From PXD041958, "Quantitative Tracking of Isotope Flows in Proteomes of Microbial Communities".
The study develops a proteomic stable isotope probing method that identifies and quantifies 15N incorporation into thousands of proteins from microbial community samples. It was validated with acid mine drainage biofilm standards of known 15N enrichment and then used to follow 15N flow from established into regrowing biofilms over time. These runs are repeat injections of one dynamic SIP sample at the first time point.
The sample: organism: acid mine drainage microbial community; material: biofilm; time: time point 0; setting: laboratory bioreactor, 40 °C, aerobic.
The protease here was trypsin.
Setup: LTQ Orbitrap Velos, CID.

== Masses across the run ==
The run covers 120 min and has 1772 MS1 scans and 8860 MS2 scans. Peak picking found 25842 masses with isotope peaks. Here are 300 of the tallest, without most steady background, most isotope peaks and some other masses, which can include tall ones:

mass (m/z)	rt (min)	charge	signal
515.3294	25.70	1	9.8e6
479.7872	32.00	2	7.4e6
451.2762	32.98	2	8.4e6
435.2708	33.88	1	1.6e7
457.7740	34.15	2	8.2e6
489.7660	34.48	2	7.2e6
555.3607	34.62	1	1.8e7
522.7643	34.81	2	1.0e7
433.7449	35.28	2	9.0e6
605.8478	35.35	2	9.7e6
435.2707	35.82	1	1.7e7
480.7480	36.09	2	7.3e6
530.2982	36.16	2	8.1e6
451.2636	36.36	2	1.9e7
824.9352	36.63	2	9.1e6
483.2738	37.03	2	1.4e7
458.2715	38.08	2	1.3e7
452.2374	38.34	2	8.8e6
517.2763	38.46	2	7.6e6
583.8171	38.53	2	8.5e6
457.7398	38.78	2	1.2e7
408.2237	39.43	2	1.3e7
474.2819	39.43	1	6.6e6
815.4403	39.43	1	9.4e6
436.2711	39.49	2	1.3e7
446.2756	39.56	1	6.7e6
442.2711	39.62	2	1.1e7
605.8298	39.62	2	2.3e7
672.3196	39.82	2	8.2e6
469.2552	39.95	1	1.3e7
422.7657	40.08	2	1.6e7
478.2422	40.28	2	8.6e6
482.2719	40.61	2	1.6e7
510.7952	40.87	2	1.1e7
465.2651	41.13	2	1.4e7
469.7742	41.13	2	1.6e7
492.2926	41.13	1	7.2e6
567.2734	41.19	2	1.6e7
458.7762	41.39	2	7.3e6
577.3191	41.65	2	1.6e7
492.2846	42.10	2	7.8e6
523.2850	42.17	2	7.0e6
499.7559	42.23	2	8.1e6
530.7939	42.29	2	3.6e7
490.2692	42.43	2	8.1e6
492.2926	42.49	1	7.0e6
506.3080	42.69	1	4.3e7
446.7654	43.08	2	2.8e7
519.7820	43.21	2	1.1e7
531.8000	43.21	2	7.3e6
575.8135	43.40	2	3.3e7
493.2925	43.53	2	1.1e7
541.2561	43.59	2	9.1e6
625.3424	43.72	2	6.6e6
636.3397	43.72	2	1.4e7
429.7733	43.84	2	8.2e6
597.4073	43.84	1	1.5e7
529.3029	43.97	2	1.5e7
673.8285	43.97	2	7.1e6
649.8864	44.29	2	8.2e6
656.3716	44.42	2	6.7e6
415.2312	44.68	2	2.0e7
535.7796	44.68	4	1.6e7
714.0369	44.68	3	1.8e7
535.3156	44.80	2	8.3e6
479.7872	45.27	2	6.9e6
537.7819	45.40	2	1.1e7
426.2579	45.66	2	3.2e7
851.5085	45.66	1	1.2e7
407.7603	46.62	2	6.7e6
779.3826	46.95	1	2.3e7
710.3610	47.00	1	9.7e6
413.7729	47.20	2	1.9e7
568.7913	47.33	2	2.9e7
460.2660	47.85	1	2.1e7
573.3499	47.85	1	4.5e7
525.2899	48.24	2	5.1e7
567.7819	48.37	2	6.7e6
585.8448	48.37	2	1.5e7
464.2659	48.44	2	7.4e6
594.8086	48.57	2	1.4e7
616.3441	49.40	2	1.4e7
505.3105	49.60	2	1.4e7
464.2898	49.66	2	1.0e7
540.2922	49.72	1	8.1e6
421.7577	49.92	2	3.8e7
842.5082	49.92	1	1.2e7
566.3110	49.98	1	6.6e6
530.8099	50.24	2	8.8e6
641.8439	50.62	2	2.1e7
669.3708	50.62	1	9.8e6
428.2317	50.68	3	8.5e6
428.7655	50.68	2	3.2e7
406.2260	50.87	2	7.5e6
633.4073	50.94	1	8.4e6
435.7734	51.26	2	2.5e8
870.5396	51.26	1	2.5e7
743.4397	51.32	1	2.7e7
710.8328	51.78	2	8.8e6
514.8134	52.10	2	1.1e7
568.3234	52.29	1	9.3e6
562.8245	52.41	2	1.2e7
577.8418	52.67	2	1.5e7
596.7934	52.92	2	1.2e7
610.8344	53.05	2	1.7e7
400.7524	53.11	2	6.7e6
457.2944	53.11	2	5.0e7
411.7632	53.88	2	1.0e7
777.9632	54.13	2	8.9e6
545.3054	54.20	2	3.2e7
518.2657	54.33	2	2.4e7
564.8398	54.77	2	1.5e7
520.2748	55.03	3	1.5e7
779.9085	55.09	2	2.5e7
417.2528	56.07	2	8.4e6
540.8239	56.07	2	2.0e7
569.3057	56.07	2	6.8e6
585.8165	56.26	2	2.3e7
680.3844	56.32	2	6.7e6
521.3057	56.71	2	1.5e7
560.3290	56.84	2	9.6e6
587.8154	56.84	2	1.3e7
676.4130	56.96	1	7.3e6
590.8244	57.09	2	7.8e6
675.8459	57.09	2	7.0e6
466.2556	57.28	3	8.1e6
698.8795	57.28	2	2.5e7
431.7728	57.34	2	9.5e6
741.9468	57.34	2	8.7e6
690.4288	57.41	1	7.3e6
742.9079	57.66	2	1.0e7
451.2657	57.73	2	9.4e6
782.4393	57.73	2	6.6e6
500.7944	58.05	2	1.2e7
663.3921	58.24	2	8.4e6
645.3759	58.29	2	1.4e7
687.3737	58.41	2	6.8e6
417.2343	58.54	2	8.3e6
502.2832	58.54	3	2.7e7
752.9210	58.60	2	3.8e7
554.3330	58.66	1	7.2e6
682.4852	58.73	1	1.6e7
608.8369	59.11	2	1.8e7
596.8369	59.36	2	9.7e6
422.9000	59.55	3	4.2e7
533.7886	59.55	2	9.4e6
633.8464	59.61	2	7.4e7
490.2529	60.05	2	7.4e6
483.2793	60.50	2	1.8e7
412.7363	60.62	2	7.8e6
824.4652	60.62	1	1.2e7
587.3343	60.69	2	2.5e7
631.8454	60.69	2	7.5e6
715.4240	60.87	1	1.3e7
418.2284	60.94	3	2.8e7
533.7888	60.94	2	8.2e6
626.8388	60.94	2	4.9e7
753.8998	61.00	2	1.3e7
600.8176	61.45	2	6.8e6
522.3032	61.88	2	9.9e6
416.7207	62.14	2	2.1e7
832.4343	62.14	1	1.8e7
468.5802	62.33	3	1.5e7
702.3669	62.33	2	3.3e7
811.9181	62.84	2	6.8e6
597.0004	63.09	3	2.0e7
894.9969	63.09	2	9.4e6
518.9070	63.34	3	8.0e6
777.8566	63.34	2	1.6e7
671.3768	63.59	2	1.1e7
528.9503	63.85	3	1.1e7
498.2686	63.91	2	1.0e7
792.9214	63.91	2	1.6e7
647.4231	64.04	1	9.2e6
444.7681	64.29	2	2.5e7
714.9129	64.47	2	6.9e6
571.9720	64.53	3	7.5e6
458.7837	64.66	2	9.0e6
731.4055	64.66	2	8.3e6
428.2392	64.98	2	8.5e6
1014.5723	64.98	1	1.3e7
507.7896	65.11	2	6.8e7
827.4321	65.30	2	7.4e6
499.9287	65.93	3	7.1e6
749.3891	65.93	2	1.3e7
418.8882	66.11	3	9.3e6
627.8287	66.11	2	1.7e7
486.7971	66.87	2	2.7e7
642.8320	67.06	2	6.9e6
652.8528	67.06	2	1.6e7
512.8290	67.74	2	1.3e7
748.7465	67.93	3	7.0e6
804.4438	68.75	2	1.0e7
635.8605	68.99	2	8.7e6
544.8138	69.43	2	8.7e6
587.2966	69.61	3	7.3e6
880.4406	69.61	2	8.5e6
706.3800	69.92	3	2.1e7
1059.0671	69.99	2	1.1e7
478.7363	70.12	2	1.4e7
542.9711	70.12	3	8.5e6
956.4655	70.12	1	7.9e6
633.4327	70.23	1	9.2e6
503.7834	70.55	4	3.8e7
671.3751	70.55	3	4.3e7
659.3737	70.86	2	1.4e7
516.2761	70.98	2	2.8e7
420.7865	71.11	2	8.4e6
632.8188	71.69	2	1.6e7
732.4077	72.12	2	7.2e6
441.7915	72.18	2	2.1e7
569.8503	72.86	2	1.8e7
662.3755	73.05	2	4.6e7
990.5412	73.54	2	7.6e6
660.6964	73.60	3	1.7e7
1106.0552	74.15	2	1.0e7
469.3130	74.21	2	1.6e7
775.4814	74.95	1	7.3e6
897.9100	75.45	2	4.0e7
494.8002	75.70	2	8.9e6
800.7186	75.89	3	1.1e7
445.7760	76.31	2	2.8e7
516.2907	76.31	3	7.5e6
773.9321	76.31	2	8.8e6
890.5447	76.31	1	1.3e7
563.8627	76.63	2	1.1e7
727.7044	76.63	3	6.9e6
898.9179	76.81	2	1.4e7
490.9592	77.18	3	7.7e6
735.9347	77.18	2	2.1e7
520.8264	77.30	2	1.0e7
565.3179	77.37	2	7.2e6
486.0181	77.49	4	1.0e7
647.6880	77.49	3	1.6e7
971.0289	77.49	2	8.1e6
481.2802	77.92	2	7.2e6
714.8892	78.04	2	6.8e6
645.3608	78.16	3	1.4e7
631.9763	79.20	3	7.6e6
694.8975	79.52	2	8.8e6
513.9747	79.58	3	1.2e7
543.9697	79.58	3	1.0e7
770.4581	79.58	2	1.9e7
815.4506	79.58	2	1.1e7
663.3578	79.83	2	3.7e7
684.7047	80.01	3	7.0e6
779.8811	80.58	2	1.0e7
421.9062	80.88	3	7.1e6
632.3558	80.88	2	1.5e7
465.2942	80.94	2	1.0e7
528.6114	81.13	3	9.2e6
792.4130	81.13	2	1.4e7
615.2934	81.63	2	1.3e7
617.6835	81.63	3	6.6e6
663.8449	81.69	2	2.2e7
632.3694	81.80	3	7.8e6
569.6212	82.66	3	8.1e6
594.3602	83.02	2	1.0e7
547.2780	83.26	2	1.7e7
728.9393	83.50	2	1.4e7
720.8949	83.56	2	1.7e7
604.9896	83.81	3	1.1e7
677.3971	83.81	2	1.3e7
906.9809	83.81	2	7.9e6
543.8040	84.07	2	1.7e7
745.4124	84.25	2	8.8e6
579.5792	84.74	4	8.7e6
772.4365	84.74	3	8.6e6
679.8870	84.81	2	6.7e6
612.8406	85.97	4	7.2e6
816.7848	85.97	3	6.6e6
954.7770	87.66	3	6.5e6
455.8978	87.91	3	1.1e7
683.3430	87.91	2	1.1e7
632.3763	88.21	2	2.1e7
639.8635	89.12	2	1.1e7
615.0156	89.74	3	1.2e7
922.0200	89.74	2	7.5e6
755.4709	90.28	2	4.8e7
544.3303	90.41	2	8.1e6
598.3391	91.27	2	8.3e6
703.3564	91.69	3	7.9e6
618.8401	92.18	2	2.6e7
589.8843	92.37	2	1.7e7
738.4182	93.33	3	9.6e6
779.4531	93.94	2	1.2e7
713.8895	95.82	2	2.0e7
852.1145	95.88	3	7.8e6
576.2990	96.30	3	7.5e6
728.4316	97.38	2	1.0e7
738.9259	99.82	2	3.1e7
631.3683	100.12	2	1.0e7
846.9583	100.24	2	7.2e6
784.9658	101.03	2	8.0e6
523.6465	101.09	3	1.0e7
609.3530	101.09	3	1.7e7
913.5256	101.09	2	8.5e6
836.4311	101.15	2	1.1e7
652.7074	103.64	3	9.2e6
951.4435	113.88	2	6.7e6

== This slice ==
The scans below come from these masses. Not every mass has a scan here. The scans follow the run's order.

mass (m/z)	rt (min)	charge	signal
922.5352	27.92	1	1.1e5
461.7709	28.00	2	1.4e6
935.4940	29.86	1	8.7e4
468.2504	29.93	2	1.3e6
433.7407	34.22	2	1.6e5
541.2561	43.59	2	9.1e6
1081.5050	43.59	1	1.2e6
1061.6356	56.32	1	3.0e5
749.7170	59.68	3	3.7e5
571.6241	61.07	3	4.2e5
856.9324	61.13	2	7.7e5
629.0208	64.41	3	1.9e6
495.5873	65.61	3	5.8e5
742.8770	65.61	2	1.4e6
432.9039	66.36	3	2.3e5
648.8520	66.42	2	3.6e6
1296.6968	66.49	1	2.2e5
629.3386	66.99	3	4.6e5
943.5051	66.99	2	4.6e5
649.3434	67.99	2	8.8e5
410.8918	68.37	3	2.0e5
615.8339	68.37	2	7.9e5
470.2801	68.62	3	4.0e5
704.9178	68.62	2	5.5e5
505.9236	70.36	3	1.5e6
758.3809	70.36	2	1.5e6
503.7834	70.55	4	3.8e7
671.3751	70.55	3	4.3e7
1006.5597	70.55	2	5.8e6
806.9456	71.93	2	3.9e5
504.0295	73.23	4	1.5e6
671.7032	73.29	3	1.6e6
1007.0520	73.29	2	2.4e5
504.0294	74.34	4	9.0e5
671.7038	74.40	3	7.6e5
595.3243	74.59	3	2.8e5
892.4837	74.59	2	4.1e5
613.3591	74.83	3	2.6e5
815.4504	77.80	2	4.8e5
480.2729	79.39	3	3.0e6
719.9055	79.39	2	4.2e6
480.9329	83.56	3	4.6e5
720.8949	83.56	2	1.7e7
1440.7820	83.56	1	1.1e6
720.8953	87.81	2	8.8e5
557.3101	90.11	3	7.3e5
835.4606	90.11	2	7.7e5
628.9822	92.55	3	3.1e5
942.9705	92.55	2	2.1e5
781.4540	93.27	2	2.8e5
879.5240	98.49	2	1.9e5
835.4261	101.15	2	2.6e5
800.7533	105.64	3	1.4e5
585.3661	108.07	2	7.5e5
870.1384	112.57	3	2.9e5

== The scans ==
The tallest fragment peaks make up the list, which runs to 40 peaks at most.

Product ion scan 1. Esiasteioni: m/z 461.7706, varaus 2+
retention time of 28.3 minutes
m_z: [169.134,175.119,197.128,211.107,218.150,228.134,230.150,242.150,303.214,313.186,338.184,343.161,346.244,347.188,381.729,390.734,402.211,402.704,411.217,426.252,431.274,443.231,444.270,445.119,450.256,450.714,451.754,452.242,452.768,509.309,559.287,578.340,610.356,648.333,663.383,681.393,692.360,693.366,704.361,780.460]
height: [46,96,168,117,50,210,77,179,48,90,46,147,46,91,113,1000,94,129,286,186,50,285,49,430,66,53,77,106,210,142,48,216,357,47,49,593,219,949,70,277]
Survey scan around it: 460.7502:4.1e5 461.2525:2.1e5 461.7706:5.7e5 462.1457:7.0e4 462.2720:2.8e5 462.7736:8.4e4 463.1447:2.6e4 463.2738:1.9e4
Candidates:
1) AAVATYAKK, firm
Peak labels: 242.150 [b3+], 313.186 [b4+], 346.244 [y3+], 381.729 [y7-H2O++], 390.734 [y7++], 426.252 [y8++], 452.768 [prec-H2O++], 509.309 [y4+], 559.287 [b6-H2O+], 610.356 [y5+], 648.333 [b7+], 663.383 [y6-H2O+], 681.393 [y6+], 780.460 [y7+]

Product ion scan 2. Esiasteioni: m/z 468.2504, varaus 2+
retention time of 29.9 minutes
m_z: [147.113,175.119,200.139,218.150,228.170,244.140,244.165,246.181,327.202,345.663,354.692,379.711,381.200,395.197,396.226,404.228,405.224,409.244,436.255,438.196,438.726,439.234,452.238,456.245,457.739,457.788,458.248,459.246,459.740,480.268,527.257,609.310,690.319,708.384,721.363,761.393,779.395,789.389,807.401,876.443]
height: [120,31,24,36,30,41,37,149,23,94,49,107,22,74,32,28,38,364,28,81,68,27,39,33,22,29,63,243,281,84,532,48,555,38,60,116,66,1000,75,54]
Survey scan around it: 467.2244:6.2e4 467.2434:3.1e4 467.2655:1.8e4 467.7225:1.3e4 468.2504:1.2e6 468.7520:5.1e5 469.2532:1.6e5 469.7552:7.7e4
Candidates:
1) RSGPEYVK, firm
Peak labels: 147.113 [y1+], 228.170 [y2-H2O+], 244.140 [b2+], 246.181 [y2+], 345.663 [b6++], 395.197 [b7++], 409.244 [y3+], 459.246 [prec-H2O++], 459.740 [prec-NH3++], 527.257 [b5+], 690.319 [b6+], 761.393 [a7+], 779.395 [y7+], 789.389 [b7+]

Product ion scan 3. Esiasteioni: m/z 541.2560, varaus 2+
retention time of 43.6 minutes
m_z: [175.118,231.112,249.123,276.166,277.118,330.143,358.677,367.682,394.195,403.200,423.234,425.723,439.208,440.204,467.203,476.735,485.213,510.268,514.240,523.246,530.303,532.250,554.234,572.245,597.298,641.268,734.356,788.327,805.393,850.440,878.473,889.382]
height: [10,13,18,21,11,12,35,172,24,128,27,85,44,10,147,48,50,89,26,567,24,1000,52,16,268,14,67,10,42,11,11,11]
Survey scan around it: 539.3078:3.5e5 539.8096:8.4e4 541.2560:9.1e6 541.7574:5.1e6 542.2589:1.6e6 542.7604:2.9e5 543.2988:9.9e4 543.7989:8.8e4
Candidates:
1) EFAHSSFTR, firm
Peak labels: 175.118 [y1+], 249.123 [a2+], 276.166 [y2+], 277.118 [b2+], 330.143 [b6++], 358.677 [y6-H2O++], 367.682 [y6++], 394.195 [y7-H2O++], 403.200 [y7++], 423.234 [y3+], 467.203 [b4-H2O+], 476.735 [y8++], 485.213 [b4+], 510.268 [y4+], 532.250 [prec-H2O++], 554.234 [b5-H2O+], 572.245 [b5+], 597.298 [y5+], 641.268 [b6-H2O+], 734.356 [y6+], 788.327 [b7-H2O+], 805.393 [y7+], 889.382 [b8-H2O+]

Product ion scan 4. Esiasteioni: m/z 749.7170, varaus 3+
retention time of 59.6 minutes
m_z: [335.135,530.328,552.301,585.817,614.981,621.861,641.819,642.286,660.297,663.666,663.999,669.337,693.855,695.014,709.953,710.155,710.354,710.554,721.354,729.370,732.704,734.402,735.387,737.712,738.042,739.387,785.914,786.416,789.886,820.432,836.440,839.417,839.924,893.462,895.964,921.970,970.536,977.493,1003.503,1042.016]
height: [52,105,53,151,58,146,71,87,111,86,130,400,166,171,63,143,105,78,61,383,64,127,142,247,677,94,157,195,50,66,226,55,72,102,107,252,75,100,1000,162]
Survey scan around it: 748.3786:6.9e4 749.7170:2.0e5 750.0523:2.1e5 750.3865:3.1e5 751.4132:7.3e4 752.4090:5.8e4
Candidates:
1) QIYGNTIASERPEHVLYEK, firm
Peak labels: 335.135 [internal YGN], 552.301 [y4+], 585.817 [y9++], 614.981 [y16+++], 641.819 [y10-NH3++], 660.297 [b6-NH3+], 669.337 [y17+++], 693.855 [y11++], 721.354 [b13-H2O++], 729.370 [y12++], 785.914 [y13++], 786.416 [y13++ 13C], 789.886 [b14-H2O++], 836.440 [y14++], 839.417 [b15-H2O++], 839.924 [b15-H2O++ 13C], 893.462 [y15++], 895.964 [b16-H2O++], 921.970 [y16++], 977.493 [b17-H2O++], 1003.503 [y17++], 1042.016 [b18-H2O++]

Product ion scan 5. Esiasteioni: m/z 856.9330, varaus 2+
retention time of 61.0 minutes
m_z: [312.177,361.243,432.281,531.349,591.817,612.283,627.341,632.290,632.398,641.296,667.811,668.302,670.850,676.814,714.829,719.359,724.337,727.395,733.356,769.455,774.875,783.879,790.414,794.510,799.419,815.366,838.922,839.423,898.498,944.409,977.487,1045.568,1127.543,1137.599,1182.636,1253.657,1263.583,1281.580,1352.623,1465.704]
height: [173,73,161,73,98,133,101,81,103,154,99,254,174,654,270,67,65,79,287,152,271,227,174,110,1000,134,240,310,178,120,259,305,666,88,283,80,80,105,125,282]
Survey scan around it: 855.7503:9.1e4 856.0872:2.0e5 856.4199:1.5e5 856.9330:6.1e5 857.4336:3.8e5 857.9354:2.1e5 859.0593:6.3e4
Candidates:
1) DGSLSAHFEHTVAITK, firm
Peak labels: 361.243 [y3+], 432.281 [y4+], 531.349 [y5+], 591.817 [y10++], 627.341 [y11++], 632.290 [b12-H2O++], 632.398 [y6+], 641.296 [b12++], 667.811 [b13-H2O++], 668.302 [b7+], 670.850 [y12++], 676.814 [b13++], 727.395 [y13++], 733.356 [b14++], 769.455 [y7+], 774.875 [b15-H2O++], 783.879 [b15++], 790.414 [y15-H2O++], 799.419 [y15++], 815.366 [b8+], 898.498 [y8+], 944.409 [b9+], 1045.568 [y9+], 1253.657 [y11+], 1263.583 [b12-H2O+], 1281.580 [b12+], 1352.623 [b13+], 1465.704 [b14+]

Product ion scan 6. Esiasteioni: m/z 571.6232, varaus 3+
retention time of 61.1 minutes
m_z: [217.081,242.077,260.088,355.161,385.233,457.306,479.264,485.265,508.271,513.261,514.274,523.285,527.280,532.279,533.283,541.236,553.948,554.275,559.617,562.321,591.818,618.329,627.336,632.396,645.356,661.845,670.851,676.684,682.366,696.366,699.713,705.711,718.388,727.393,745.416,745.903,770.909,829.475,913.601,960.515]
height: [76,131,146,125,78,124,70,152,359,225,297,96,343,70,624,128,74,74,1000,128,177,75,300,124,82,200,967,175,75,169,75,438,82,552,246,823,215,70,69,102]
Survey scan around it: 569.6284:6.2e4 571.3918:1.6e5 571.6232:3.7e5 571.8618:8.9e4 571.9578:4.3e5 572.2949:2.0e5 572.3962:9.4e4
The same neutral mass as scan 5, in a different charge state and at about the same time. Shared peaks include that scan's y6+, y10++, y11++, y12++ and y13++.
Candidates:
1) DGSLSAHFEHTVAITK, firm
Peak labels: 242.077 [b3-H2O+], 260.088 [b3+], 355.161 [b4-H2O+], 385.233 [y7++], 485.265 [y13+++], 514.274 [y14+++], 523.285 [y9++], 533.283 [y15+++], 541.236 [b10++], 591.818 [y10++], 618.329 [y11-H2O++], 627.336 [y11++], 632.396 [y6+], 661.845 [y12-H2O++], 670.851 [y12++], 718.388 [y13-H2O++], 727.393 [y13++], 770.909 [y14++]

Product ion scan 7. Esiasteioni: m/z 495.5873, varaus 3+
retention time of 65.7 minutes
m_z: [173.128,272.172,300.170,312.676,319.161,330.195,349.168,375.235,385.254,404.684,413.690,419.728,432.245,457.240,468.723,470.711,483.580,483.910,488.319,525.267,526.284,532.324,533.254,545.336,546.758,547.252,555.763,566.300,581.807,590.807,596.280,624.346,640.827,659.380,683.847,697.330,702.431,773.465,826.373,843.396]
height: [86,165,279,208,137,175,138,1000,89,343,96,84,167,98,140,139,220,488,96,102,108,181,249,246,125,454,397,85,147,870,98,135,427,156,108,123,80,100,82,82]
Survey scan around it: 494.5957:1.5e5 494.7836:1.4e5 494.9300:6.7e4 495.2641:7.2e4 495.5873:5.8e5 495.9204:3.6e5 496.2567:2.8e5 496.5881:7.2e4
Candidates:
1) RYEFTENGISLR, firm
Peak labels: 330.195 [y6++], 349.168 [b5++], 375.235 [y3+], 404.684 [b6-H2O++], 413.690 [b6++], 470.711 [b7++], 488.319 [y4+], 545.336 [y5+], 546.758 [b9-H2O++], 547.252 [b9-NH3++], 555.763 [b9++], 596.280 [b4+], 659.380 [y6+], 697.330 [b5+], 826.373 [b6+]

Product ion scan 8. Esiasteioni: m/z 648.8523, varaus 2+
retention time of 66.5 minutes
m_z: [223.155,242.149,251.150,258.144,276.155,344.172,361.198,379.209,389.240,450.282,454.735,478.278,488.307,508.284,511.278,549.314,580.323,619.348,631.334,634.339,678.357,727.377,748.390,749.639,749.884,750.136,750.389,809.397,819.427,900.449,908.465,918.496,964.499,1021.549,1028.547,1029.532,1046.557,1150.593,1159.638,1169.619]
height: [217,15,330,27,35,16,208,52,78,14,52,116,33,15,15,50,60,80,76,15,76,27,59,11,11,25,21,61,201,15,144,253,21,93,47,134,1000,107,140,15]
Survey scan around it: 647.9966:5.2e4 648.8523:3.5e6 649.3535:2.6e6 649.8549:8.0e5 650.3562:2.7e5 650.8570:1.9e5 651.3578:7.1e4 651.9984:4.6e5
Candidates:
1) HIQVAEMVLEK, firm
Peak labels: 223.155 [a2+], 242.149 [internal IQ], 251.150 [b2+], 258.144 [y2-H2O+], 276.155 [y2+], 361.198 [b3-H2O+], 379.209 [b3+], 389.240 [y3+], 450.282 [a4+], 454.735 [b8++], 478.278 [b4+], 488.307 [y4+], 511.278 [b9++], 549.314 [b5+], 580.323 [y10++], 619.348 [y5+], 678.357 [b6+], 748.390 [y6+], 809.397 [b7+], 819.427 [y7+], 908.465 [b8+], 918.496 [y8+], 1021.549 [b9+], 1028.547 [y9-H2O+], 1029.532 [y9-NH3+], 1046.557 [y9+], 1150.593 [b10+], 1159.638 [y10+]

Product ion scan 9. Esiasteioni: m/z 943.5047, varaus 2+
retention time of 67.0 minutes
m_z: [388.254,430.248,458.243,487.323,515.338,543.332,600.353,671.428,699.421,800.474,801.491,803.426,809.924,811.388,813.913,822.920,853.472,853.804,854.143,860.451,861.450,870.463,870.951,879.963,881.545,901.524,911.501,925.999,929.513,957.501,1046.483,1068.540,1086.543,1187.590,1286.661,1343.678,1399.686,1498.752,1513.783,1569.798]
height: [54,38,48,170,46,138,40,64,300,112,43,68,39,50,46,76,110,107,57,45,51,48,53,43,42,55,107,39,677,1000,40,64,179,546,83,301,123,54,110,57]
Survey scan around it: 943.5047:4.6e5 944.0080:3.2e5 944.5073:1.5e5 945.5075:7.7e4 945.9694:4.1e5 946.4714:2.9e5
Candidates:
1) KIMGLGVTEPGGGSDVAGLK, firm
Peak labels: 388.254 [y4+], 430.248 [b4+], 487.323 [y5+], 515.338 [a5+], 543.332 [b5+], 600.353 [b6+], 671.428 [a7+], 699.421 [b7+], 800.474 [b8+], 803.426 [y9+], 813.913 [b18++], 822.920 [y18++], 860.451 [y10+], 861.450 [b19-H2O++], 870.463 [b19++], 870.951 [y19-NH3++], 911.501 [b9-H2O+], 929.513 [b9+], 957.501 [y11+], 1068.540 [y12-H2O+], 1086.543 [y12+], 1187.590 [y13+], 1286.661 [y14+], 1343.678 [y15+], 1399.686 [b15+], 1498.752 [b16+], 1513.783 [y17+], 1569.798 [b17+]

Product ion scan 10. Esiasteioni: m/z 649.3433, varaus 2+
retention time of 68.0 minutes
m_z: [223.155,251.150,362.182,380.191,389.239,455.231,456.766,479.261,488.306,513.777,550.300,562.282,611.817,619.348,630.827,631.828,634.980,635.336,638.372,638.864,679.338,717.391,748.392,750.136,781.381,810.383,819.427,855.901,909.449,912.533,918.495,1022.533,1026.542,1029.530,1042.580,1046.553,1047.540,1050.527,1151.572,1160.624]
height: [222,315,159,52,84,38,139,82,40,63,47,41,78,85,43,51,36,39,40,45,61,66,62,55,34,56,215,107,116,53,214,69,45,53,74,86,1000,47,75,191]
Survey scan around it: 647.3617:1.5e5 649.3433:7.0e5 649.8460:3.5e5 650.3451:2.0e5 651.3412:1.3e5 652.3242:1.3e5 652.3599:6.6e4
Against scan 8, the neutral mass is about 0.98 Da heavier. Shared peaks include that scan's b2+, y3+, y4+, y5+, y6+, y7+ and y8+. Shifted by that mass: that scan's b3+ to 380.191, b4+ to 479.261, b5+ to 550.300, b6+ to 679.338, b7+ to 810.383.
Candidates:
1) HIQ(+0.98)VAEMVLEK, firm
Peak labels: 223.155 [a2+], 251.150 [b2+], 362.182 [b3-H2O+], 380.191 [b3+], 389.239 [y3+], 455.231 [b8++], 479.261 [b4+], 488.306 [y4+], 550.300 [b5+], 619.348 [y5+], 679.338 [b6+], 748.392 [y6+], 810.383 [b7+], 819.427 [y7+], 909.449 [b8+], 918.495 [y8+], 1022.533 [b9+], 1029.530 [y9-H2O+], 1047.540 [y9+], 1151.572 [b10+], 1160.624 [y10+]

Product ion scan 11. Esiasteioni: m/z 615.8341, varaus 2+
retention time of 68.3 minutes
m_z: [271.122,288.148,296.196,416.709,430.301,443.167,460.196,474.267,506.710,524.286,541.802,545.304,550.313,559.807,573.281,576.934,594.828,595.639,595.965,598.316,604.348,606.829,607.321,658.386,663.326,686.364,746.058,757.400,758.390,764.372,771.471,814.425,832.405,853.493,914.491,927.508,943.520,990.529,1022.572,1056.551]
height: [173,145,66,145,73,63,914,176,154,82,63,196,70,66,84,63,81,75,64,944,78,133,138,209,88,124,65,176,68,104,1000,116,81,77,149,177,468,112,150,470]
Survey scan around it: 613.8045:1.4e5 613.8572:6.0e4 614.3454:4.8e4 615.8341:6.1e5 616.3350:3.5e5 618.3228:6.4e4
Candidates:
1) MRGDILAGLER, firm
Peak labels: 271.122 [b2-NH3+], 288.148 [b2+], 443.167 [b4-NH3+], 460.196 [b4+], 474.267 [y4+], 541.802 [y10-NH3++], 545.304 [y5+], 550.313 [y10++], 573.281 [b5+], 606.829 [prec-H2O++], 607.321 [prec-NH3++], 658.386 [y6+], 686.364 [b6+], 757.400 [b7+], 771.471 [y7+], 814.425 [b8+], 927.508 [b9+], 943.520 [y9+], 1056.551 [b10+]

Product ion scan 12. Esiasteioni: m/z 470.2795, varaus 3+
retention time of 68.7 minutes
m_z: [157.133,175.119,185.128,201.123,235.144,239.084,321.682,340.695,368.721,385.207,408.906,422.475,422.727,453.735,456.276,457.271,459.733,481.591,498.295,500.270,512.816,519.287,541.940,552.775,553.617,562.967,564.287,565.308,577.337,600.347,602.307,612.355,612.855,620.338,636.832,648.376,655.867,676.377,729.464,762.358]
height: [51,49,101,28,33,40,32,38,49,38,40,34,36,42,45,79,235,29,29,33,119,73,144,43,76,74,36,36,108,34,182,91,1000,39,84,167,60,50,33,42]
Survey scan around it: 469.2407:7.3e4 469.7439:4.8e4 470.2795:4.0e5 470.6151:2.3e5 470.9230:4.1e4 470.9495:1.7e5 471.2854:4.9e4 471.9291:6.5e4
Candidates:
1) IAAEIRLPEAIGR, firm
Peak labels: 157.133 [a2+], 175.119 [y1+], 185.128 [b2+], 321.682 [y6++], 385.207 [b4+], 408.906 [y11+++], 456.276 [y8++], 498.295 [b5+], 512.816 [y9++], 577.337 [y10++], 612.855 [y11++], 648.376 [y12++]

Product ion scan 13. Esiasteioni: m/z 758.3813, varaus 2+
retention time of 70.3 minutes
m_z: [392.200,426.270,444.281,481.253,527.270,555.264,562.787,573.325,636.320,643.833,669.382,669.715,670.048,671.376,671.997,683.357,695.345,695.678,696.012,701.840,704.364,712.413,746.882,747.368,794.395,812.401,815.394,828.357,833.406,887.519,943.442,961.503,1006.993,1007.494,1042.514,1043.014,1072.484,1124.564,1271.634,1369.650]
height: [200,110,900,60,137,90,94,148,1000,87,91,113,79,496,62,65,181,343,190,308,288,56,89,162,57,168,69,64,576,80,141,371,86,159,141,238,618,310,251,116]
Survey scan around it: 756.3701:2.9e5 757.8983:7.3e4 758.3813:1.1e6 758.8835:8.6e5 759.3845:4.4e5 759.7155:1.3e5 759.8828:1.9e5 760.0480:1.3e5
Candidates:
1) IMFYKEMEPSLK, firm
Peak labels: 392.200 [b3+], 426.270 [y4-H2O+], 444.281 [y4+], 481.253 [y8++], 527.270 [a4+], 555.264 [b4+], 562.787 [y9++], 573.325 [y5+], 636.320 [y10++], 683.357 [b5+], 701.840 [y11++], 704.364 [y6+], 794.395 [b6-H2O+], 812.401 [b6+], 815.394 [y7-H2O+], 833.406 [y7+], 943.442 [b7+], 961.503 [y8+], 1072.484 [b8+], 1124.564 [y9+], 1271.634 [y10+], 1369.650 [b11+]

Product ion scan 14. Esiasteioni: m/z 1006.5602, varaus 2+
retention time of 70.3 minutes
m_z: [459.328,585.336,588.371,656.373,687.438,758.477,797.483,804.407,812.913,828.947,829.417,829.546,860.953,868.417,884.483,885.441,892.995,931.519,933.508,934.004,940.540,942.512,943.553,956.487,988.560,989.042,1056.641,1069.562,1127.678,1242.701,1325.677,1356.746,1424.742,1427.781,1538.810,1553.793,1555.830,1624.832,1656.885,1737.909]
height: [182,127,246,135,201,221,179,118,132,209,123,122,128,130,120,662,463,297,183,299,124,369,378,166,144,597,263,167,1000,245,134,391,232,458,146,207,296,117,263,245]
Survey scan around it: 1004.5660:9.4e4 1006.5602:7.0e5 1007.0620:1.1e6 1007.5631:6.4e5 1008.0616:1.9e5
Candidates:
1) INKTQANDALNAAVEAIKK, firm
Peak labels: 459.328 [y4+], 585.336 [b5+], 588.371 [y5+], 656.373 [b6+], 687.438 [y6+], 758.477 [y7+], 804.407 [b16-NH3++], 812.913 [b16++], 828.947 [y16++], 860.953 [b17-NH3++], 868.417 [b8-NH3+], 884.483 [y17-NH3++], 885.441 [b8+], 892.995 [y17++], 933.508 [b18++], 934.004 [b18++ 13C], 943.553 [y9+], 956.487 [b9+], 1056.641 [y10+], 1069.562 [b10+], 1127.678 [y11+], 1242.701 [y12+], 1325.677 [b13+], 1356.746 [y13+], 1424.742 [b14+], 1427.781 [y14+], 1538.810 [y15-NH3+], 1553.793 [b15+], 1555.830 [y15+], 1624.832 [b16+], 1656.885 [y16+], 1737.909 [b17+]

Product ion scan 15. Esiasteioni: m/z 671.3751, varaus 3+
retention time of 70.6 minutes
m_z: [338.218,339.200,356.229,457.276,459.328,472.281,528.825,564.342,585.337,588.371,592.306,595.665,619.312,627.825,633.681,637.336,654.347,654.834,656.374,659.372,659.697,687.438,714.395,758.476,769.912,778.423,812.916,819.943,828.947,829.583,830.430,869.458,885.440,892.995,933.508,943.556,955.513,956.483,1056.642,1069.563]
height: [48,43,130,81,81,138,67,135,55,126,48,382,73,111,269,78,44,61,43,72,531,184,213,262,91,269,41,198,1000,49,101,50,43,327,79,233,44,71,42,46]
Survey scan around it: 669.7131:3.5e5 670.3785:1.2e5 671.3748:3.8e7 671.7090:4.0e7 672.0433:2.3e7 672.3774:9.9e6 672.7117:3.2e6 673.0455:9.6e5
Same neutral mass as scan 14, at another charge and at about the same time. Shared peaks include that scan's y4+, y5+, y6+, y7+, y9+, y10+, y16++ and y17++.
Candidates:
1) INKTQANDALNAAVEAIKK, firm
Peak labels: 338.218 [b3-H2O+], 339.200 [b3-NH3+], 356.229 [b3+], 457.276 [b4+], 459.328 [y4+], 472.281 [y9++], 528.825 [y10++], 564.342 [y11++], 585.337 [b5+], 588.371 [y5+], 592.306 [b11++], 595.665 [y17+++], 619.312 [b12-NH3++], 627.825 [b12++], 633.681 [y18+++], 654.834 [b13-NH3++], 656.374 [b6+], 687.438 [y6+], 714.395 [y14++], 758.476 [y7+], 769.912 [y15-NH3++], 778.423 [y15++], 812.916 [b16++], 819.943 [y16-H2O++], 828.947 [y16++], 869.458 [b17++], 885.440 [b8+], 892.995 [y17++], 933.508 [b18++], 943.556 [y9+], 956.483 [b9+], 1056.642 [y10+], 1069.563 [b10+]

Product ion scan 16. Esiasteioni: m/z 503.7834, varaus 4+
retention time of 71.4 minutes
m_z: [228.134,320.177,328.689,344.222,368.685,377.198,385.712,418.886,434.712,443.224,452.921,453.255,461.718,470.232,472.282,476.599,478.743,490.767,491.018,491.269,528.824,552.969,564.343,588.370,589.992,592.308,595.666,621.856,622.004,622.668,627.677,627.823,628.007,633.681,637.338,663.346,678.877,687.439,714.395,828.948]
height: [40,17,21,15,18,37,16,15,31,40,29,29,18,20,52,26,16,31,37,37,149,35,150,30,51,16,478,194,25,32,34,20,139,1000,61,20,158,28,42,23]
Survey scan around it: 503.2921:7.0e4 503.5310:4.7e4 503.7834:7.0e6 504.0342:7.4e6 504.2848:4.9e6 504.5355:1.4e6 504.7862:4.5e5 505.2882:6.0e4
Same neutral mass as scan 15, in a different charge state. Shared peaks include scan 15's y6+, y9++, y10++, y11++, y14++, y16++, y17+++ and y18+++.
Candidates:
1) INKTQANDALNAAVEAIKK, firm
Peak labels: 228.134 [b2+], 320.177 [b6-NH3++], 328.689 [b6++], 344.222 [y6++], 377.198 [b7-NH3++], 385.712 [b7++], 434.712 [b8-NH3++], 443.224 [b8++], 452.921 [y13+++], 453.255 [y13+++ 13C], 470.232 [b9-NH3++], 472.282 [y9++], 476.599 [y14+++], 478.743 [b9++], 528.824 [y10++], 552.969 [y16+++], 564.343 [y11++], 588.370 [y5+], 592.308 [b11++], 595.666 [y17+++], 621.856 [y12++], 622.668 [b18+++], 627.823 [b12++], 633.681 [y18+++], 663.346 [b13++], 678.877 [y13++], 687.439 [y6+], 714.395 [y14++], 828.948 [y16++]

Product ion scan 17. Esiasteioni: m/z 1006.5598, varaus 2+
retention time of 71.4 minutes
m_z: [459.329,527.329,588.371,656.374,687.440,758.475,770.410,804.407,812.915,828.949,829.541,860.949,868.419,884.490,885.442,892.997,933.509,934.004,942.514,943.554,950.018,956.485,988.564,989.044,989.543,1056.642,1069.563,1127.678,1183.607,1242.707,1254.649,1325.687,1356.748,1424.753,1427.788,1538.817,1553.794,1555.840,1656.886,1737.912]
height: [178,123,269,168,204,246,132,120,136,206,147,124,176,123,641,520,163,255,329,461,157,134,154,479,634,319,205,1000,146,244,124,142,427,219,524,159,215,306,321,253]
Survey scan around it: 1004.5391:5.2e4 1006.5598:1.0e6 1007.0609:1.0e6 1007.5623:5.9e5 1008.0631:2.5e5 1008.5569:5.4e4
The same neutral mass as scan 16, in a different charge state and at about the same time. Recurring here: scan 16's y5+, y6+ and y16++.
Candidates:
1) INKTQANDALNAAVEAIKK, firm
Peak labels: 459.329 [y4+], 588.371 [y5+], 656.374 [b6+], 687.440 [y6+], 758.475 [y7+], 770.410 [b7+], 804.407 [b16-NH3++], 812.915 [b16++], 828.949 [y16++], 860.949 [b17-NH3++], 868.419 [b8-NH3+], 884.490 [y17-NH3++], 885.442 [b8+], 892.997 [y17++], 933.509 [b18++], 934.004 [b18++ 13C], 943.554 [y9+], 950.018 [y18++], 956.485 [b9+], 1056.642 [y10+], 1069.563 [b10+], 1127.678 [y11+], 1183.607 [b11+], 1242.707 [y12+], 1254.649 [b12+], 1325.687 [b13+], 1356.748 [y13+], 1424.753 [b14+], 1427.788 [y14+], 1538.817 [y15-NH3+], 1553.794 [b15+], 1555.840 [y15+], 1656.886 [y16+], 1737.912 [b17+]

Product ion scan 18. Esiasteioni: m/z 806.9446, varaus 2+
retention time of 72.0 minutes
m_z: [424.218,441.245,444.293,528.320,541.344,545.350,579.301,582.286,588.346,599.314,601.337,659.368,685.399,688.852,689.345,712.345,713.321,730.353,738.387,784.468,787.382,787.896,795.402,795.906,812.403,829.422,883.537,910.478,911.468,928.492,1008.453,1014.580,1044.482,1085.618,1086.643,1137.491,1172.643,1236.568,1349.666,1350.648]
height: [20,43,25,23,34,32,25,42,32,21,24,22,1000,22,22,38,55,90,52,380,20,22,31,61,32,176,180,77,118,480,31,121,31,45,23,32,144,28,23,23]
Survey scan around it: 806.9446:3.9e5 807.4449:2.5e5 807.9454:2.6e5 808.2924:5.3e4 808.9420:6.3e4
Candidates:
1) VANGVSAMVVPGSGLVR, firm
Peak labels: 424.218 [b5-NH3+], 441.245 [b5+], 444.293 [y4+], 582.286 [b7-NH3+], 588.346 [y6+], 599.314 [b7+], 685.399 [y7+], 712.345 [b8-H2O+], 713.321 [b8-NH3+], 730.353 [b8+], 784.468 [y8+], 812.403 [b9-NH3+], 829.422 [b9+], 883.537 [y9+], 910.478 [b10-H2O+], 911.468 [b10-NH3+], 928.492 [b10+], 1014.580 [y10+], 1085.618 [y11+], 1172.643 [y12+]

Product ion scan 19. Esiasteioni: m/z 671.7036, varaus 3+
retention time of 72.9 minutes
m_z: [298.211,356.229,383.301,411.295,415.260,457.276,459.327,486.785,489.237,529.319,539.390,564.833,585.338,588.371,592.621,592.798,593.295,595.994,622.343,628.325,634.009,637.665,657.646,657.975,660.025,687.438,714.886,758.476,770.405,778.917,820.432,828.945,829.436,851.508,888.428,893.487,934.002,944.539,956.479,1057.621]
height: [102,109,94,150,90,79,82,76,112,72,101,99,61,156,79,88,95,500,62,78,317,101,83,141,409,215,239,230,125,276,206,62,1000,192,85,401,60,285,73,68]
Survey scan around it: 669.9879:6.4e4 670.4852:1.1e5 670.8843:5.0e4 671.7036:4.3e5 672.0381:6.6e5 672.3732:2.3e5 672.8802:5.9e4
Compared with scan 14, this peptide measures about 0.98 Da heavier. Shared peaks include that scan's b5+, b9+, y4+, y5+, y6+ and y7+. Moved by the same mass, divided by the ion's charge: that scan's b18++ to 934.002, y9+ to 944.539, y10+ to 1057.621, y16++ to 829.436, y17++ to 893.487.
Candidates:
1) INKTQANDALN(+0.98)AAVEAIKK, firm
Peak labels: 356.229 [b3+], 415.260 [y8++], 457.276 [b4+], 459.327 [y4+], 529.319 [y10++], 564.833 [y11++], 585.338 [b5+], 588.371 [y5+], 592.798 [b11++], 593.295 [b11++ 13C], 595.994 [y17+++], 622.343 [y12++], 634.009 [y18+++], 687.438 [y6+], 714.886 [y14++], 758.476 [y7+], 778.917 [y15++], 820.432 [y16-H2O++], 829.436 [y16++], 893.487 [y17++], 934.002 [b18++], 944.539 [y9+], 956.479 [b9+], 1057.621 [y10+]

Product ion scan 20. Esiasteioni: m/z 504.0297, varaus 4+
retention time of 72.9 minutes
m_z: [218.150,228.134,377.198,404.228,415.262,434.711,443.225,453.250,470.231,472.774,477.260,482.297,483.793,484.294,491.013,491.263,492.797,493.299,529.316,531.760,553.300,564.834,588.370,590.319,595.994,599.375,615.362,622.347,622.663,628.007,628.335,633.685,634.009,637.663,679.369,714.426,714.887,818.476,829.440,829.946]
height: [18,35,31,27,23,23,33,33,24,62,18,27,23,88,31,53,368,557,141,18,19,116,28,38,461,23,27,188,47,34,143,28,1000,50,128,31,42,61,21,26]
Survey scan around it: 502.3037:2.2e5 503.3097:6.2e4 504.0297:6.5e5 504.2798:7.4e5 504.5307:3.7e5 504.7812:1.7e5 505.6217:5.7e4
Same neutral mass as scan 19, in a different charge state and at about the same time. Recurring here: scan 19's y8++, y10++, y11++, y12++, y14++, y16++, y17+++ and y18+++.
Candidates:
1) INKTQANDALN(+0.98)AAVEAIKK, firm
Peak labels: 228.134 [b2+], 377.198 [b7-NH3++], 415.262 [y8++], 434.711 [b8-NH3++], 443.225 [b8++], 453.250 [y13+++], 470.231 [b9-NH3++], 472.774 [y9++], 529.316 [y10++], 553.300 [y16+++], 564.834 [y11++], 588.370 [y5+], 595.994 [y17+++], 622.347 [y12++], 634.009 [y18+++], 679.369 [y13++], 714.887 [y14++], 829.440 [y16++], 829.946 [y16++ 13C]

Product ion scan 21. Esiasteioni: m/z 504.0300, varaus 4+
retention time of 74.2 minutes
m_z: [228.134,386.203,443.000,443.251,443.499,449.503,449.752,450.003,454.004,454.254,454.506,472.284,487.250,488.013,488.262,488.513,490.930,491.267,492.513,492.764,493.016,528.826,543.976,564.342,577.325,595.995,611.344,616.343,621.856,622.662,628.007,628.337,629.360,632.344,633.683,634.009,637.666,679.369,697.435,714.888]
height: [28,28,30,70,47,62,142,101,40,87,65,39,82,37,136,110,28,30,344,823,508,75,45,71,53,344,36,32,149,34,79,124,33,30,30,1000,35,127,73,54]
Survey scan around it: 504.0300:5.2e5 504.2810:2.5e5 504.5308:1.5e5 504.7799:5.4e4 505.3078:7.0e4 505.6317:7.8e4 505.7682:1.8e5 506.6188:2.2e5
Same precursor as scan 20. A modification may sit on another residue here, which would move the fragments between the two sites. Shared peaks include that scan's b2+, y13++, y14++, y17+++ and y18+++.
Candidates:
1) INKTQAN(+0.98)DALNAAVEAIKK, good
Peak labels: 228.134 [b2+], 386.203 [b7++], 472.284 [y9++], 528.826 [y10++], 564.342 [y11++], 595.995 [y17+++], 621.856 [y12++], 634.009 [y18+++], 679.369 [y13++], 714.888 [y14++]

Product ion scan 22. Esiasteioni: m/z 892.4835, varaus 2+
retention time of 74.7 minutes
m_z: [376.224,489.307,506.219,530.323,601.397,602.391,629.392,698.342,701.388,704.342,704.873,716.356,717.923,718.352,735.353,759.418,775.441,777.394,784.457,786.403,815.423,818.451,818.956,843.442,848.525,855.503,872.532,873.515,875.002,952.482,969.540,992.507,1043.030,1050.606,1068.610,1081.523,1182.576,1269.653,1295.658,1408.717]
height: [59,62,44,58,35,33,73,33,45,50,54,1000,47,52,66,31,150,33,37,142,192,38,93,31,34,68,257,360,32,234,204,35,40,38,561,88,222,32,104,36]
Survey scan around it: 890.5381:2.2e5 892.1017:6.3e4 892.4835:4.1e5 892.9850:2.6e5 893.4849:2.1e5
Candidates:
1) VIYIITEHVPIRDSE, firm
Peak labels: 376.224 [b3+], 489.307 [b4+], 506.219 [y4+], 602.391 [b5+], 698.342 [y6-H2O+], 704.873 [y12++], 716.356 [y6+], 717.923 [b12++], 775.441 [b13++], 777.394 [y13-H2O++], 786.403 [y13++], 815.423 [y7+], 818.956 [b14++], 952.482 [y8+], 969.540 [b8+], 1050.606 [b9-H2O+], 1068.610 [b9+], 1081.523 [y9+], 1182.576 [y10+], 1295.658 [y11+]

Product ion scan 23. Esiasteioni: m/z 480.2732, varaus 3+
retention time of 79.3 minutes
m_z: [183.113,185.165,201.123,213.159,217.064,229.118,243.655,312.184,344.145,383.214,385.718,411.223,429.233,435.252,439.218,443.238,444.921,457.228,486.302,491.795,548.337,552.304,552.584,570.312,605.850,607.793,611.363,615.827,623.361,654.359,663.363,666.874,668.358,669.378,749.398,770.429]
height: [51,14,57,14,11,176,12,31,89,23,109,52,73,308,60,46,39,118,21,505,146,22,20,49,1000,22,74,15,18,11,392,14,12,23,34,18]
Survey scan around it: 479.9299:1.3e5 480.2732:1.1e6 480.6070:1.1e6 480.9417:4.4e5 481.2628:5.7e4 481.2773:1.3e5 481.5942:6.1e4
Candidates:
1) IDDIIVFHPLTR, firm
Peak labels: 185.165 [internal IV-CO], 201.123 [a2+], 213.159 [internal IV], 229.118 [b2+], 243.655 [y4++], 312.184 [y5++], 344.145 [b3+], 385.718 [y6++], 429.233 [a4+], 435.252 [y7++], 439.218 [b4-H2O+], 457.228 [b4+], 486.302 [y4+], 491.795 [y8++], 548.337 [y9++], 552.304 [b5-H2O+], 570.312 [b5+], 605.850 [y10++], 623.361 [y5+], 654.359 [y11-H2O++], 663.363 [y11++], 669.378 [b6+], 770.429 [y6+]

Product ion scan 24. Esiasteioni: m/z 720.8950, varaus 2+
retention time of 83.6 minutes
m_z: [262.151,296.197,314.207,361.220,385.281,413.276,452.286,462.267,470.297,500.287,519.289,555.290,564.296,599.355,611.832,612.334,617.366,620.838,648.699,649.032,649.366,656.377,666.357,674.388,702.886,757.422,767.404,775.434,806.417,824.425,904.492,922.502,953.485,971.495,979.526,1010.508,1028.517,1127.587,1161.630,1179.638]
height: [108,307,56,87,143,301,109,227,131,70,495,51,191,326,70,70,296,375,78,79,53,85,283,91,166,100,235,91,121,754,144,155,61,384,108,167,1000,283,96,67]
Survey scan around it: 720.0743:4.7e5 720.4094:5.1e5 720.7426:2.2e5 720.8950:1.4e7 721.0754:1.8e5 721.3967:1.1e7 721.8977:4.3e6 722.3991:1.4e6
Candidates:
1) VTIVGFGTFGTVSR, firm
Peak labels: 262.151 [y2+], 296.197 [b3-H2O+], 314.207 [b3+], 361.220 [y3+], 385.281 [a4+], 413.276 [b4+], 452.286 [b5-H2O+], 462.267 [y4+], 470.297 [b5+], 519.289 [y5+], 555.290 [y11-H2O++], 564.296 [y11++], 599.355 [b6-H2O+], 611.832 [y12-H2O++], 612.334 [y12-H2O++ 13C], 617.366 [b6+], 620.838 [y12++], 656.377 [b7-H2O+], 666.357 [y6+], 674.388 [b7+], 757.422 [b8-H2O+], 767.404 [y7+], 775.434 [b8+], 806.417 [y8-H2O+], 824.425 [y8+], 904.492 [b9-H2O+], 922.502 [b9+], 953.485 [y9-H2O+], 971.495 [y9+], 979.526 [b10+], 1010.508 [y10-H2O+], 1028.517 [y10+], 1127.587 [y11+], 1161.630 [b12-H2O+], 1179.638 [b12+]

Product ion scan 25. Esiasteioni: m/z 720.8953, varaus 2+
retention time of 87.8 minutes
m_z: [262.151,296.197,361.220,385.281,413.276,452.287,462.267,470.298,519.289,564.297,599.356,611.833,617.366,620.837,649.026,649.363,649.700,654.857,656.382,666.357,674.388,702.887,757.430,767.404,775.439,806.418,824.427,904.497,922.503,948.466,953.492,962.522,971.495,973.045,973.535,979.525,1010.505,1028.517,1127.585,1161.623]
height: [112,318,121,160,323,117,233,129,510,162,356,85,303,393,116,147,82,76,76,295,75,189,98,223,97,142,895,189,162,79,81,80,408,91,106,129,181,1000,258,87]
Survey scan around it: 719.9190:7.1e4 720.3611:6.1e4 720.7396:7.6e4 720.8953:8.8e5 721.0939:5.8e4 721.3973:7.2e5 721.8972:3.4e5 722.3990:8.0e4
The same precursor as scan 24, but 4 min later. Recurring here: that scan's y6+, y7+, y8+, y9+, y10+, y11+, y11++ and y12++.
Candidates:
1) VTIVGFGTFGTVSR, firm
Peak labels: 262.151 [y2+], 296.197 [b3-H2O+], 361.220 [y3+], 385.281 [a4+], 413.276 [b4+], 452.287 [b5-H2O+], 462.267 [y4+], 470.298 [b5+], 519.289 [y5+], 564.297 [y11++], 599.356 [b6-H2O+], 611.833 [y12-H2O++], 617.366 [b6+], 620.837 [y12++], 656.382 [b7-H2O+], 666.357 [y6+], 674.388 [b7+], 757.430 [b8-H2O+], 767.404 [y7+], 775.439 [b8+], 806.418 [y8-H2O+], 824.427 [y8+], 904.497 [b9-H2O+], 922.503 [b9+], 953.492 [y9-H2O+], 971.495 [y9+], 979.525 [b10+], 1010.505 [y10-H2O+], 1028.517 [y10+], 1127.585 [y11+], 1161.623 [b12-H2O+]

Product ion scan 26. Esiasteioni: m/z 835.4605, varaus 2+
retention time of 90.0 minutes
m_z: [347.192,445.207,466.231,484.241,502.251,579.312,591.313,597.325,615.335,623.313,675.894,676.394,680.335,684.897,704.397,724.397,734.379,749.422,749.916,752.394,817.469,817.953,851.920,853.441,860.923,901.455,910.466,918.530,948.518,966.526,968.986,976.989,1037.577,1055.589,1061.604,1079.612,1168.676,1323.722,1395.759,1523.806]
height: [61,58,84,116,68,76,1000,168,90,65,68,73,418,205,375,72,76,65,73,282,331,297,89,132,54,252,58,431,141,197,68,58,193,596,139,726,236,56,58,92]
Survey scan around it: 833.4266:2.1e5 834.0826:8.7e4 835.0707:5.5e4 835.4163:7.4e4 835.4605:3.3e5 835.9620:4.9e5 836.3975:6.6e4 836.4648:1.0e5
Candidates:
1) ATESLLHTILPFAEK, firm
Peak labels: 347.192 [y3+], 445.207 [internal PFAE], 484.241 [b5-H2O+], 502.251 [b5+], 591.313 [y5+], 597.325 [b6-H2O+], 615.335 [b6+], 675.894 [y12-H2O++], 676.394 [y12-H2O++ 13C], 684.897 [y12++], 704.397 [y6+], 724.397 [a7+], 734.379 [b7-H2O+], 749.422 [y13++], 752.394 [b7+], 853.441 [b8+], 918.530 [y8+], 948.518 [b9-H2O+], 966.526 [b9+], 1037.577 [y9-H2O+], 1055.589 [y9+], 1061.604 [b10-H2O+], 1079.612 [b10+], 1168.676 [y10+], 1323.722 [b12+], 1523.806 [b14+]

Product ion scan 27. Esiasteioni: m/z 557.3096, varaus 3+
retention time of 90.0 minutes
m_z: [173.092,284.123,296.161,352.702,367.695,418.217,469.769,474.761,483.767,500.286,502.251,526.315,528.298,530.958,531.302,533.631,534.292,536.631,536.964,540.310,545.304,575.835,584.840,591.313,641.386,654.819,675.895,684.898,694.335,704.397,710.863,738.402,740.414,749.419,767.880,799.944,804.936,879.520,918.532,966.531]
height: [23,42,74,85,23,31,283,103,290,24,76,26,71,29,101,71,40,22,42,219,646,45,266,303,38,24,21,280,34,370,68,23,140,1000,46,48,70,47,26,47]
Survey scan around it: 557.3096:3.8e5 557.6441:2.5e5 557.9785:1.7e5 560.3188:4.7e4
The same neutral mass as scan 26, at another charge and at about the same time. Shared peaks include scan 26's b5+, b9+, y5+, y6+, y8+, y12++ and y13++.
Candidates:
1) ATESLLHTILPFAEK, firm
Peak labels: 173.092 [b2+], 284.123 [b3-H2O+], 296.161 [y5++], 352.702 [y6++], 367.695 [b7-H2O++], 418.217 [b8-H2O++], 474.761 [b9-H2O++], 483.767 [b9++], 502.251 [b5+], 528.298 [y9++], 531.302 [b10-H2O++], 533.631 [y14+++], 540.310 [b10++], 575.835 [y10-H2O++], 584.840 [y10++], 591.313 [y5+], 641.386 [y11++], 675.895 [y12-H2O++], 684.898 [y12++], 704.397 [y6+], 740.414 [y13-H2O++], 749.419 [y13++], 799.944 [y14++], 918.532 [y8+], 966.531 [b9+]

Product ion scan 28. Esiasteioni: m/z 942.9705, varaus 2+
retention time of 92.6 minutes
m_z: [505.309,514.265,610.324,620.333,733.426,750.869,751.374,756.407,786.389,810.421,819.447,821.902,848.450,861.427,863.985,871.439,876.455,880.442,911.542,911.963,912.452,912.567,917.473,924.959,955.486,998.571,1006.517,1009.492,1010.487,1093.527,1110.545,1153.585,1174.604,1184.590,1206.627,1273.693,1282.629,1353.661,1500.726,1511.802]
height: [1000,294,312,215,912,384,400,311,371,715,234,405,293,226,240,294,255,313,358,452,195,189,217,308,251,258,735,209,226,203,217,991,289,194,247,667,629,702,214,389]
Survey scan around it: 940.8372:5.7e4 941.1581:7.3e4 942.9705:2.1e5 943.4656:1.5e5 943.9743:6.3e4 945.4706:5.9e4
Candidates:
1) ELAAFAQ(+0.98)FASDLDKTTR, firm
Peak labels: 505.309 [y4+], 514.265 [b5-H2O+], 620.333 [y5+], 733.426 [y6+], 750.869 [y13++], 751.374 [y13++ 13C], 786.389 [y14++], 821.902 [y15++], 848.450 [y7+], 917.473 [y8-H2O+], 1006.517 [y9+], 1153.585 [y10+], 1282.629 [y11+], 1353.661 [y12+], 1500.726 [y13+]

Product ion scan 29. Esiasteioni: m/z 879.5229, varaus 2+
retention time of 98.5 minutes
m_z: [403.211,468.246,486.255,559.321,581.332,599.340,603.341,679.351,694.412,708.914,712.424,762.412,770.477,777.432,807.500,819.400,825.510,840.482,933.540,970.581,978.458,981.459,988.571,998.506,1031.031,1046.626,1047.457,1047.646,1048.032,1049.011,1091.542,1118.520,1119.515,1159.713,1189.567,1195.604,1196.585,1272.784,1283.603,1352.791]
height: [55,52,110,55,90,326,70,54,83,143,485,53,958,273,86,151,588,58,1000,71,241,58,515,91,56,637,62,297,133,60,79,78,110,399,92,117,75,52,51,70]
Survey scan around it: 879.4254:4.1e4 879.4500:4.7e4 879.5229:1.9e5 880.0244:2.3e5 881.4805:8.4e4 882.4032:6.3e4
Candidates:
1) ILGSDIILYPALAGTLK, good
Peak labels: 468.246 [b5-H2O+], 486.255 [b5+], 581.332 [b6-H2O+], 599.340 [b6+], 694.412 [y13++], 712.424 [b7+], 770.477 [y8+], 807.500 [b8-H2O+], 825.510 [b8+], 933.540 [y9+], 988.571 [b9+], 1046.626 [y10+], 1159.713 [y11+], 1272.784 [y12+]

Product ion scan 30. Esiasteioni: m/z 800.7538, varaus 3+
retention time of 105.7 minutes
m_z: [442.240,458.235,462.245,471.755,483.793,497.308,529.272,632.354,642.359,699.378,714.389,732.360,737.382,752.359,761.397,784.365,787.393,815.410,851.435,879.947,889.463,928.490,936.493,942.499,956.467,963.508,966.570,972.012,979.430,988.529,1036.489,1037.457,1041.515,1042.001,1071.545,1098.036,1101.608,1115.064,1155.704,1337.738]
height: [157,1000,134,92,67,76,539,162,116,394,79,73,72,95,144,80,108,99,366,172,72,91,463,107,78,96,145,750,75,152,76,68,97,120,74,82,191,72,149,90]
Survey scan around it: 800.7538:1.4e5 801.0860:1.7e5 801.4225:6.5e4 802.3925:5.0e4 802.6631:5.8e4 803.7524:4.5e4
Candidates:
1) LQ(+0.98)SGDTVLLNEAFNVVGLAPGER, fair
Peak labels: 458.235 [y4+], 529.272 [y5+], 642.359 [y6+], 699.378 [y7+], 815.410 [b8+], 928.490 [b9+]

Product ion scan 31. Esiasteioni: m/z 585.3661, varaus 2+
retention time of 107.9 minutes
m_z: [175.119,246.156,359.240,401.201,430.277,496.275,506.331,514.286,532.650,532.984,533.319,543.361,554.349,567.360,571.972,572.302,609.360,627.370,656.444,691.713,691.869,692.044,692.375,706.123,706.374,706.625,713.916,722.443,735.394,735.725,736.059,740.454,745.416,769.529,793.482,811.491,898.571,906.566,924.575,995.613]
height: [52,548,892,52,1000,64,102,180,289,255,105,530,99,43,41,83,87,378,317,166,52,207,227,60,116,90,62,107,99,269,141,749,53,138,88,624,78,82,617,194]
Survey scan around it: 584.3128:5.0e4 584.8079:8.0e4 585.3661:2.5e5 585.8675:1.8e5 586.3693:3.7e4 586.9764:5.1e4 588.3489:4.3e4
Candidates:
1) GTLELLLALAR, firm
Peak labels: 175.119 [y1+], 246.156 [y2+], 359.240 [y3+], 401.201 [b4+], 430.277 [y4+], 496.275 [b5-H2O+], 506.331 [y9++], 514.286 [b5+], 543.361 [y5+], 609.360 [b6-H2O+], 627.370 [b6+], 656.444 [y6+], 722.443 [b7-H2O+], 740.454 [b7+], 769.529 [y7+], 793.482 [b8-H2O+], 811.491 [b8+], 898.571 [y8+], 906.566 [b9-H2O+], 924.575 [b9+], 995.613 [b10+]

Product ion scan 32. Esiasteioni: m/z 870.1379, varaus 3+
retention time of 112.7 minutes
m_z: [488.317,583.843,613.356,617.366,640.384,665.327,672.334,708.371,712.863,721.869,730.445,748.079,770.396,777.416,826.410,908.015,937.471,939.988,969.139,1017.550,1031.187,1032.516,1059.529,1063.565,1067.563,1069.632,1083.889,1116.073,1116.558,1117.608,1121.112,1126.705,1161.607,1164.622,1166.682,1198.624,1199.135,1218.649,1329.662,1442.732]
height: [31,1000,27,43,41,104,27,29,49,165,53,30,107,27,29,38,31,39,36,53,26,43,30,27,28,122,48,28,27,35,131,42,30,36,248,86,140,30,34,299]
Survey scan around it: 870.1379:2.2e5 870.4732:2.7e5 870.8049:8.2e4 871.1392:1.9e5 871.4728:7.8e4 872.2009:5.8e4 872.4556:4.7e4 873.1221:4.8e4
Candidates:
1) VIAGSFPEHYLDLPPELIQ(+0.98)TVLR, good
Peak labels: 488.317 [y4+], 583.843 [y10++], 617.366 [y5+], 640.384 [y11++], 665.327 [b12++], 712.863 [b13-H2O++], 721.869 [b13++], 730.445 [y6+], 770.396 [b14++], 939.988 [b17++], 1017.550 [y17++], 1069.632 [y9+], 1166.682 [y10+], 1198.624 [y21++], 1199.135 [y21++ 13C], 1329.662 [b12+], 1442.732 [b13+]

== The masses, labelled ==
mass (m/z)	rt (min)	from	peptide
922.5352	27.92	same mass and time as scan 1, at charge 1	AAVATYAKK
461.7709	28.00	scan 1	AAVATYAKK
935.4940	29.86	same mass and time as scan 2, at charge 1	RSGPEYVK
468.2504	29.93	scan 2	RSGPEYVK
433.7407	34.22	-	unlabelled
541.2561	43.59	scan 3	EFAHSSFTR
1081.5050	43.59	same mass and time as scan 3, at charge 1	EFAHSSFTR
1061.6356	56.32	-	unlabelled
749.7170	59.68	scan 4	QIYGNTIASERPEHVLYEK
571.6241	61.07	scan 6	DGSLSAHFEHTVAITK
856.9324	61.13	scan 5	DGSLSAHFEHTVAITK
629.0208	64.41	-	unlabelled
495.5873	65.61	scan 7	RYEFTENGISLR
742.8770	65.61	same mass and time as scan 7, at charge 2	RYEFTENGISLR
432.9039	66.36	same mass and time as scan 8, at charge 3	HIQVAEMVLEK
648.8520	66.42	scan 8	HIQVAEMVLEK
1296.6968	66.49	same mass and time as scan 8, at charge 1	HIQVAEMVLEK
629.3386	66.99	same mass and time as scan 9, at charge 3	KIMGLGVTEPGGGSDVAGLK
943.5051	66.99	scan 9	KIMGLGVTEPGGGSDVAGLK
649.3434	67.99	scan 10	HIQ(+0.98)VAEMVLEK
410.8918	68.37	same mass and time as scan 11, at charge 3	MRGDILAGLER
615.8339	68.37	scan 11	MRGDILAGLER
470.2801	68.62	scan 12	IAAEIRLPEAIGR
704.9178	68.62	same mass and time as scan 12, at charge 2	IAAEIRLPEAIGR
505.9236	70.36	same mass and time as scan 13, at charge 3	IMFYKEMEPSLK
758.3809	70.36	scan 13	IMFYKEMEPSLK
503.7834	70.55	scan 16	INKTQANDALNAAVEAIKK
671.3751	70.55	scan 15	INKTQANDALNAAVEAIKK
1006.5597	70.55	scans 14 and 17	INKTQANDALNAAVEAIKK
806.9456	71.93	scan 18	VANGVSAMVVPGSGLVR
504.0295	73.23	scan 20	INKTQANDALN(+0.98)AAVEAIKK
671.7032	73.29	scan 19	INKTQANDALN(+0.98)AAVEAIKK
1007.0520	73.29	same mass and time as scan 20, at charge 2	INKTQANDALN(+0.98)AAVEAIKK
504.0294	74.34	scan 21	INKTQAN(+0.98)DALNAAVEAIKK
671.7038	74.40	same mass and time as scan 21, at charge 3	INKTQAN(+0.98)DALNAAVEAIKK
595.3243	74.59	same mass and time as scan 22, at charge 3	VIYIITEHVPIRDSE
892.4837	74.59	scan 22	VIYIITEHVPIRDSE
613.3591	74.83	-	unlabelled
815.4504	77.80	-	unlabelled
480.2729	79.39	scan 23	IDDIIVFHPLTR
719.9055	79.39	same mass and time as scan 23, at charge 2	IDDIIVFHPLTR
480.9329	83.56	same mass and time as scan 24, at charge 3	VTIVGFGTFGTVSR
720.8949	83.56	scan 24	VTIVGFGTFGTVSR
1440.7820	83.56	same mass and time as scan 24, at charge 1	VTIVGFGTFGTVSR
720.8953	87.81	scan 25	VTIVGFGTFGTVSR
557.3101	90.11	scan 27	ATESLLHTILPFAEK
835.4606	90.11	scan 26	ATESLLHTILPFAEK
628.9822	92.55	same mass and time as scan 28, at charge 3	ELAAFAQ(+0.98)FASDLDKTTR
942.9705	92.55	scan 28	ELAAFAQ(+0.98)FASDLDKTTR
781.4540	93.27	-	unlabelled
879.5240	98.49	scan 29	ILGSDIILYPALAGTLK
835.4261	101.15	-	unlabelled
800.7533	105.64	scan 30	LQ(+0.98)SGDTVLLNEAFNVVGLAPGER (uncertain)
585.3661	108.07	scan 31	GTLELLLALAR
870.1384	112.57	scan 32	VIAGSFPEHYLDLPPELIQ(+0.98)TVLR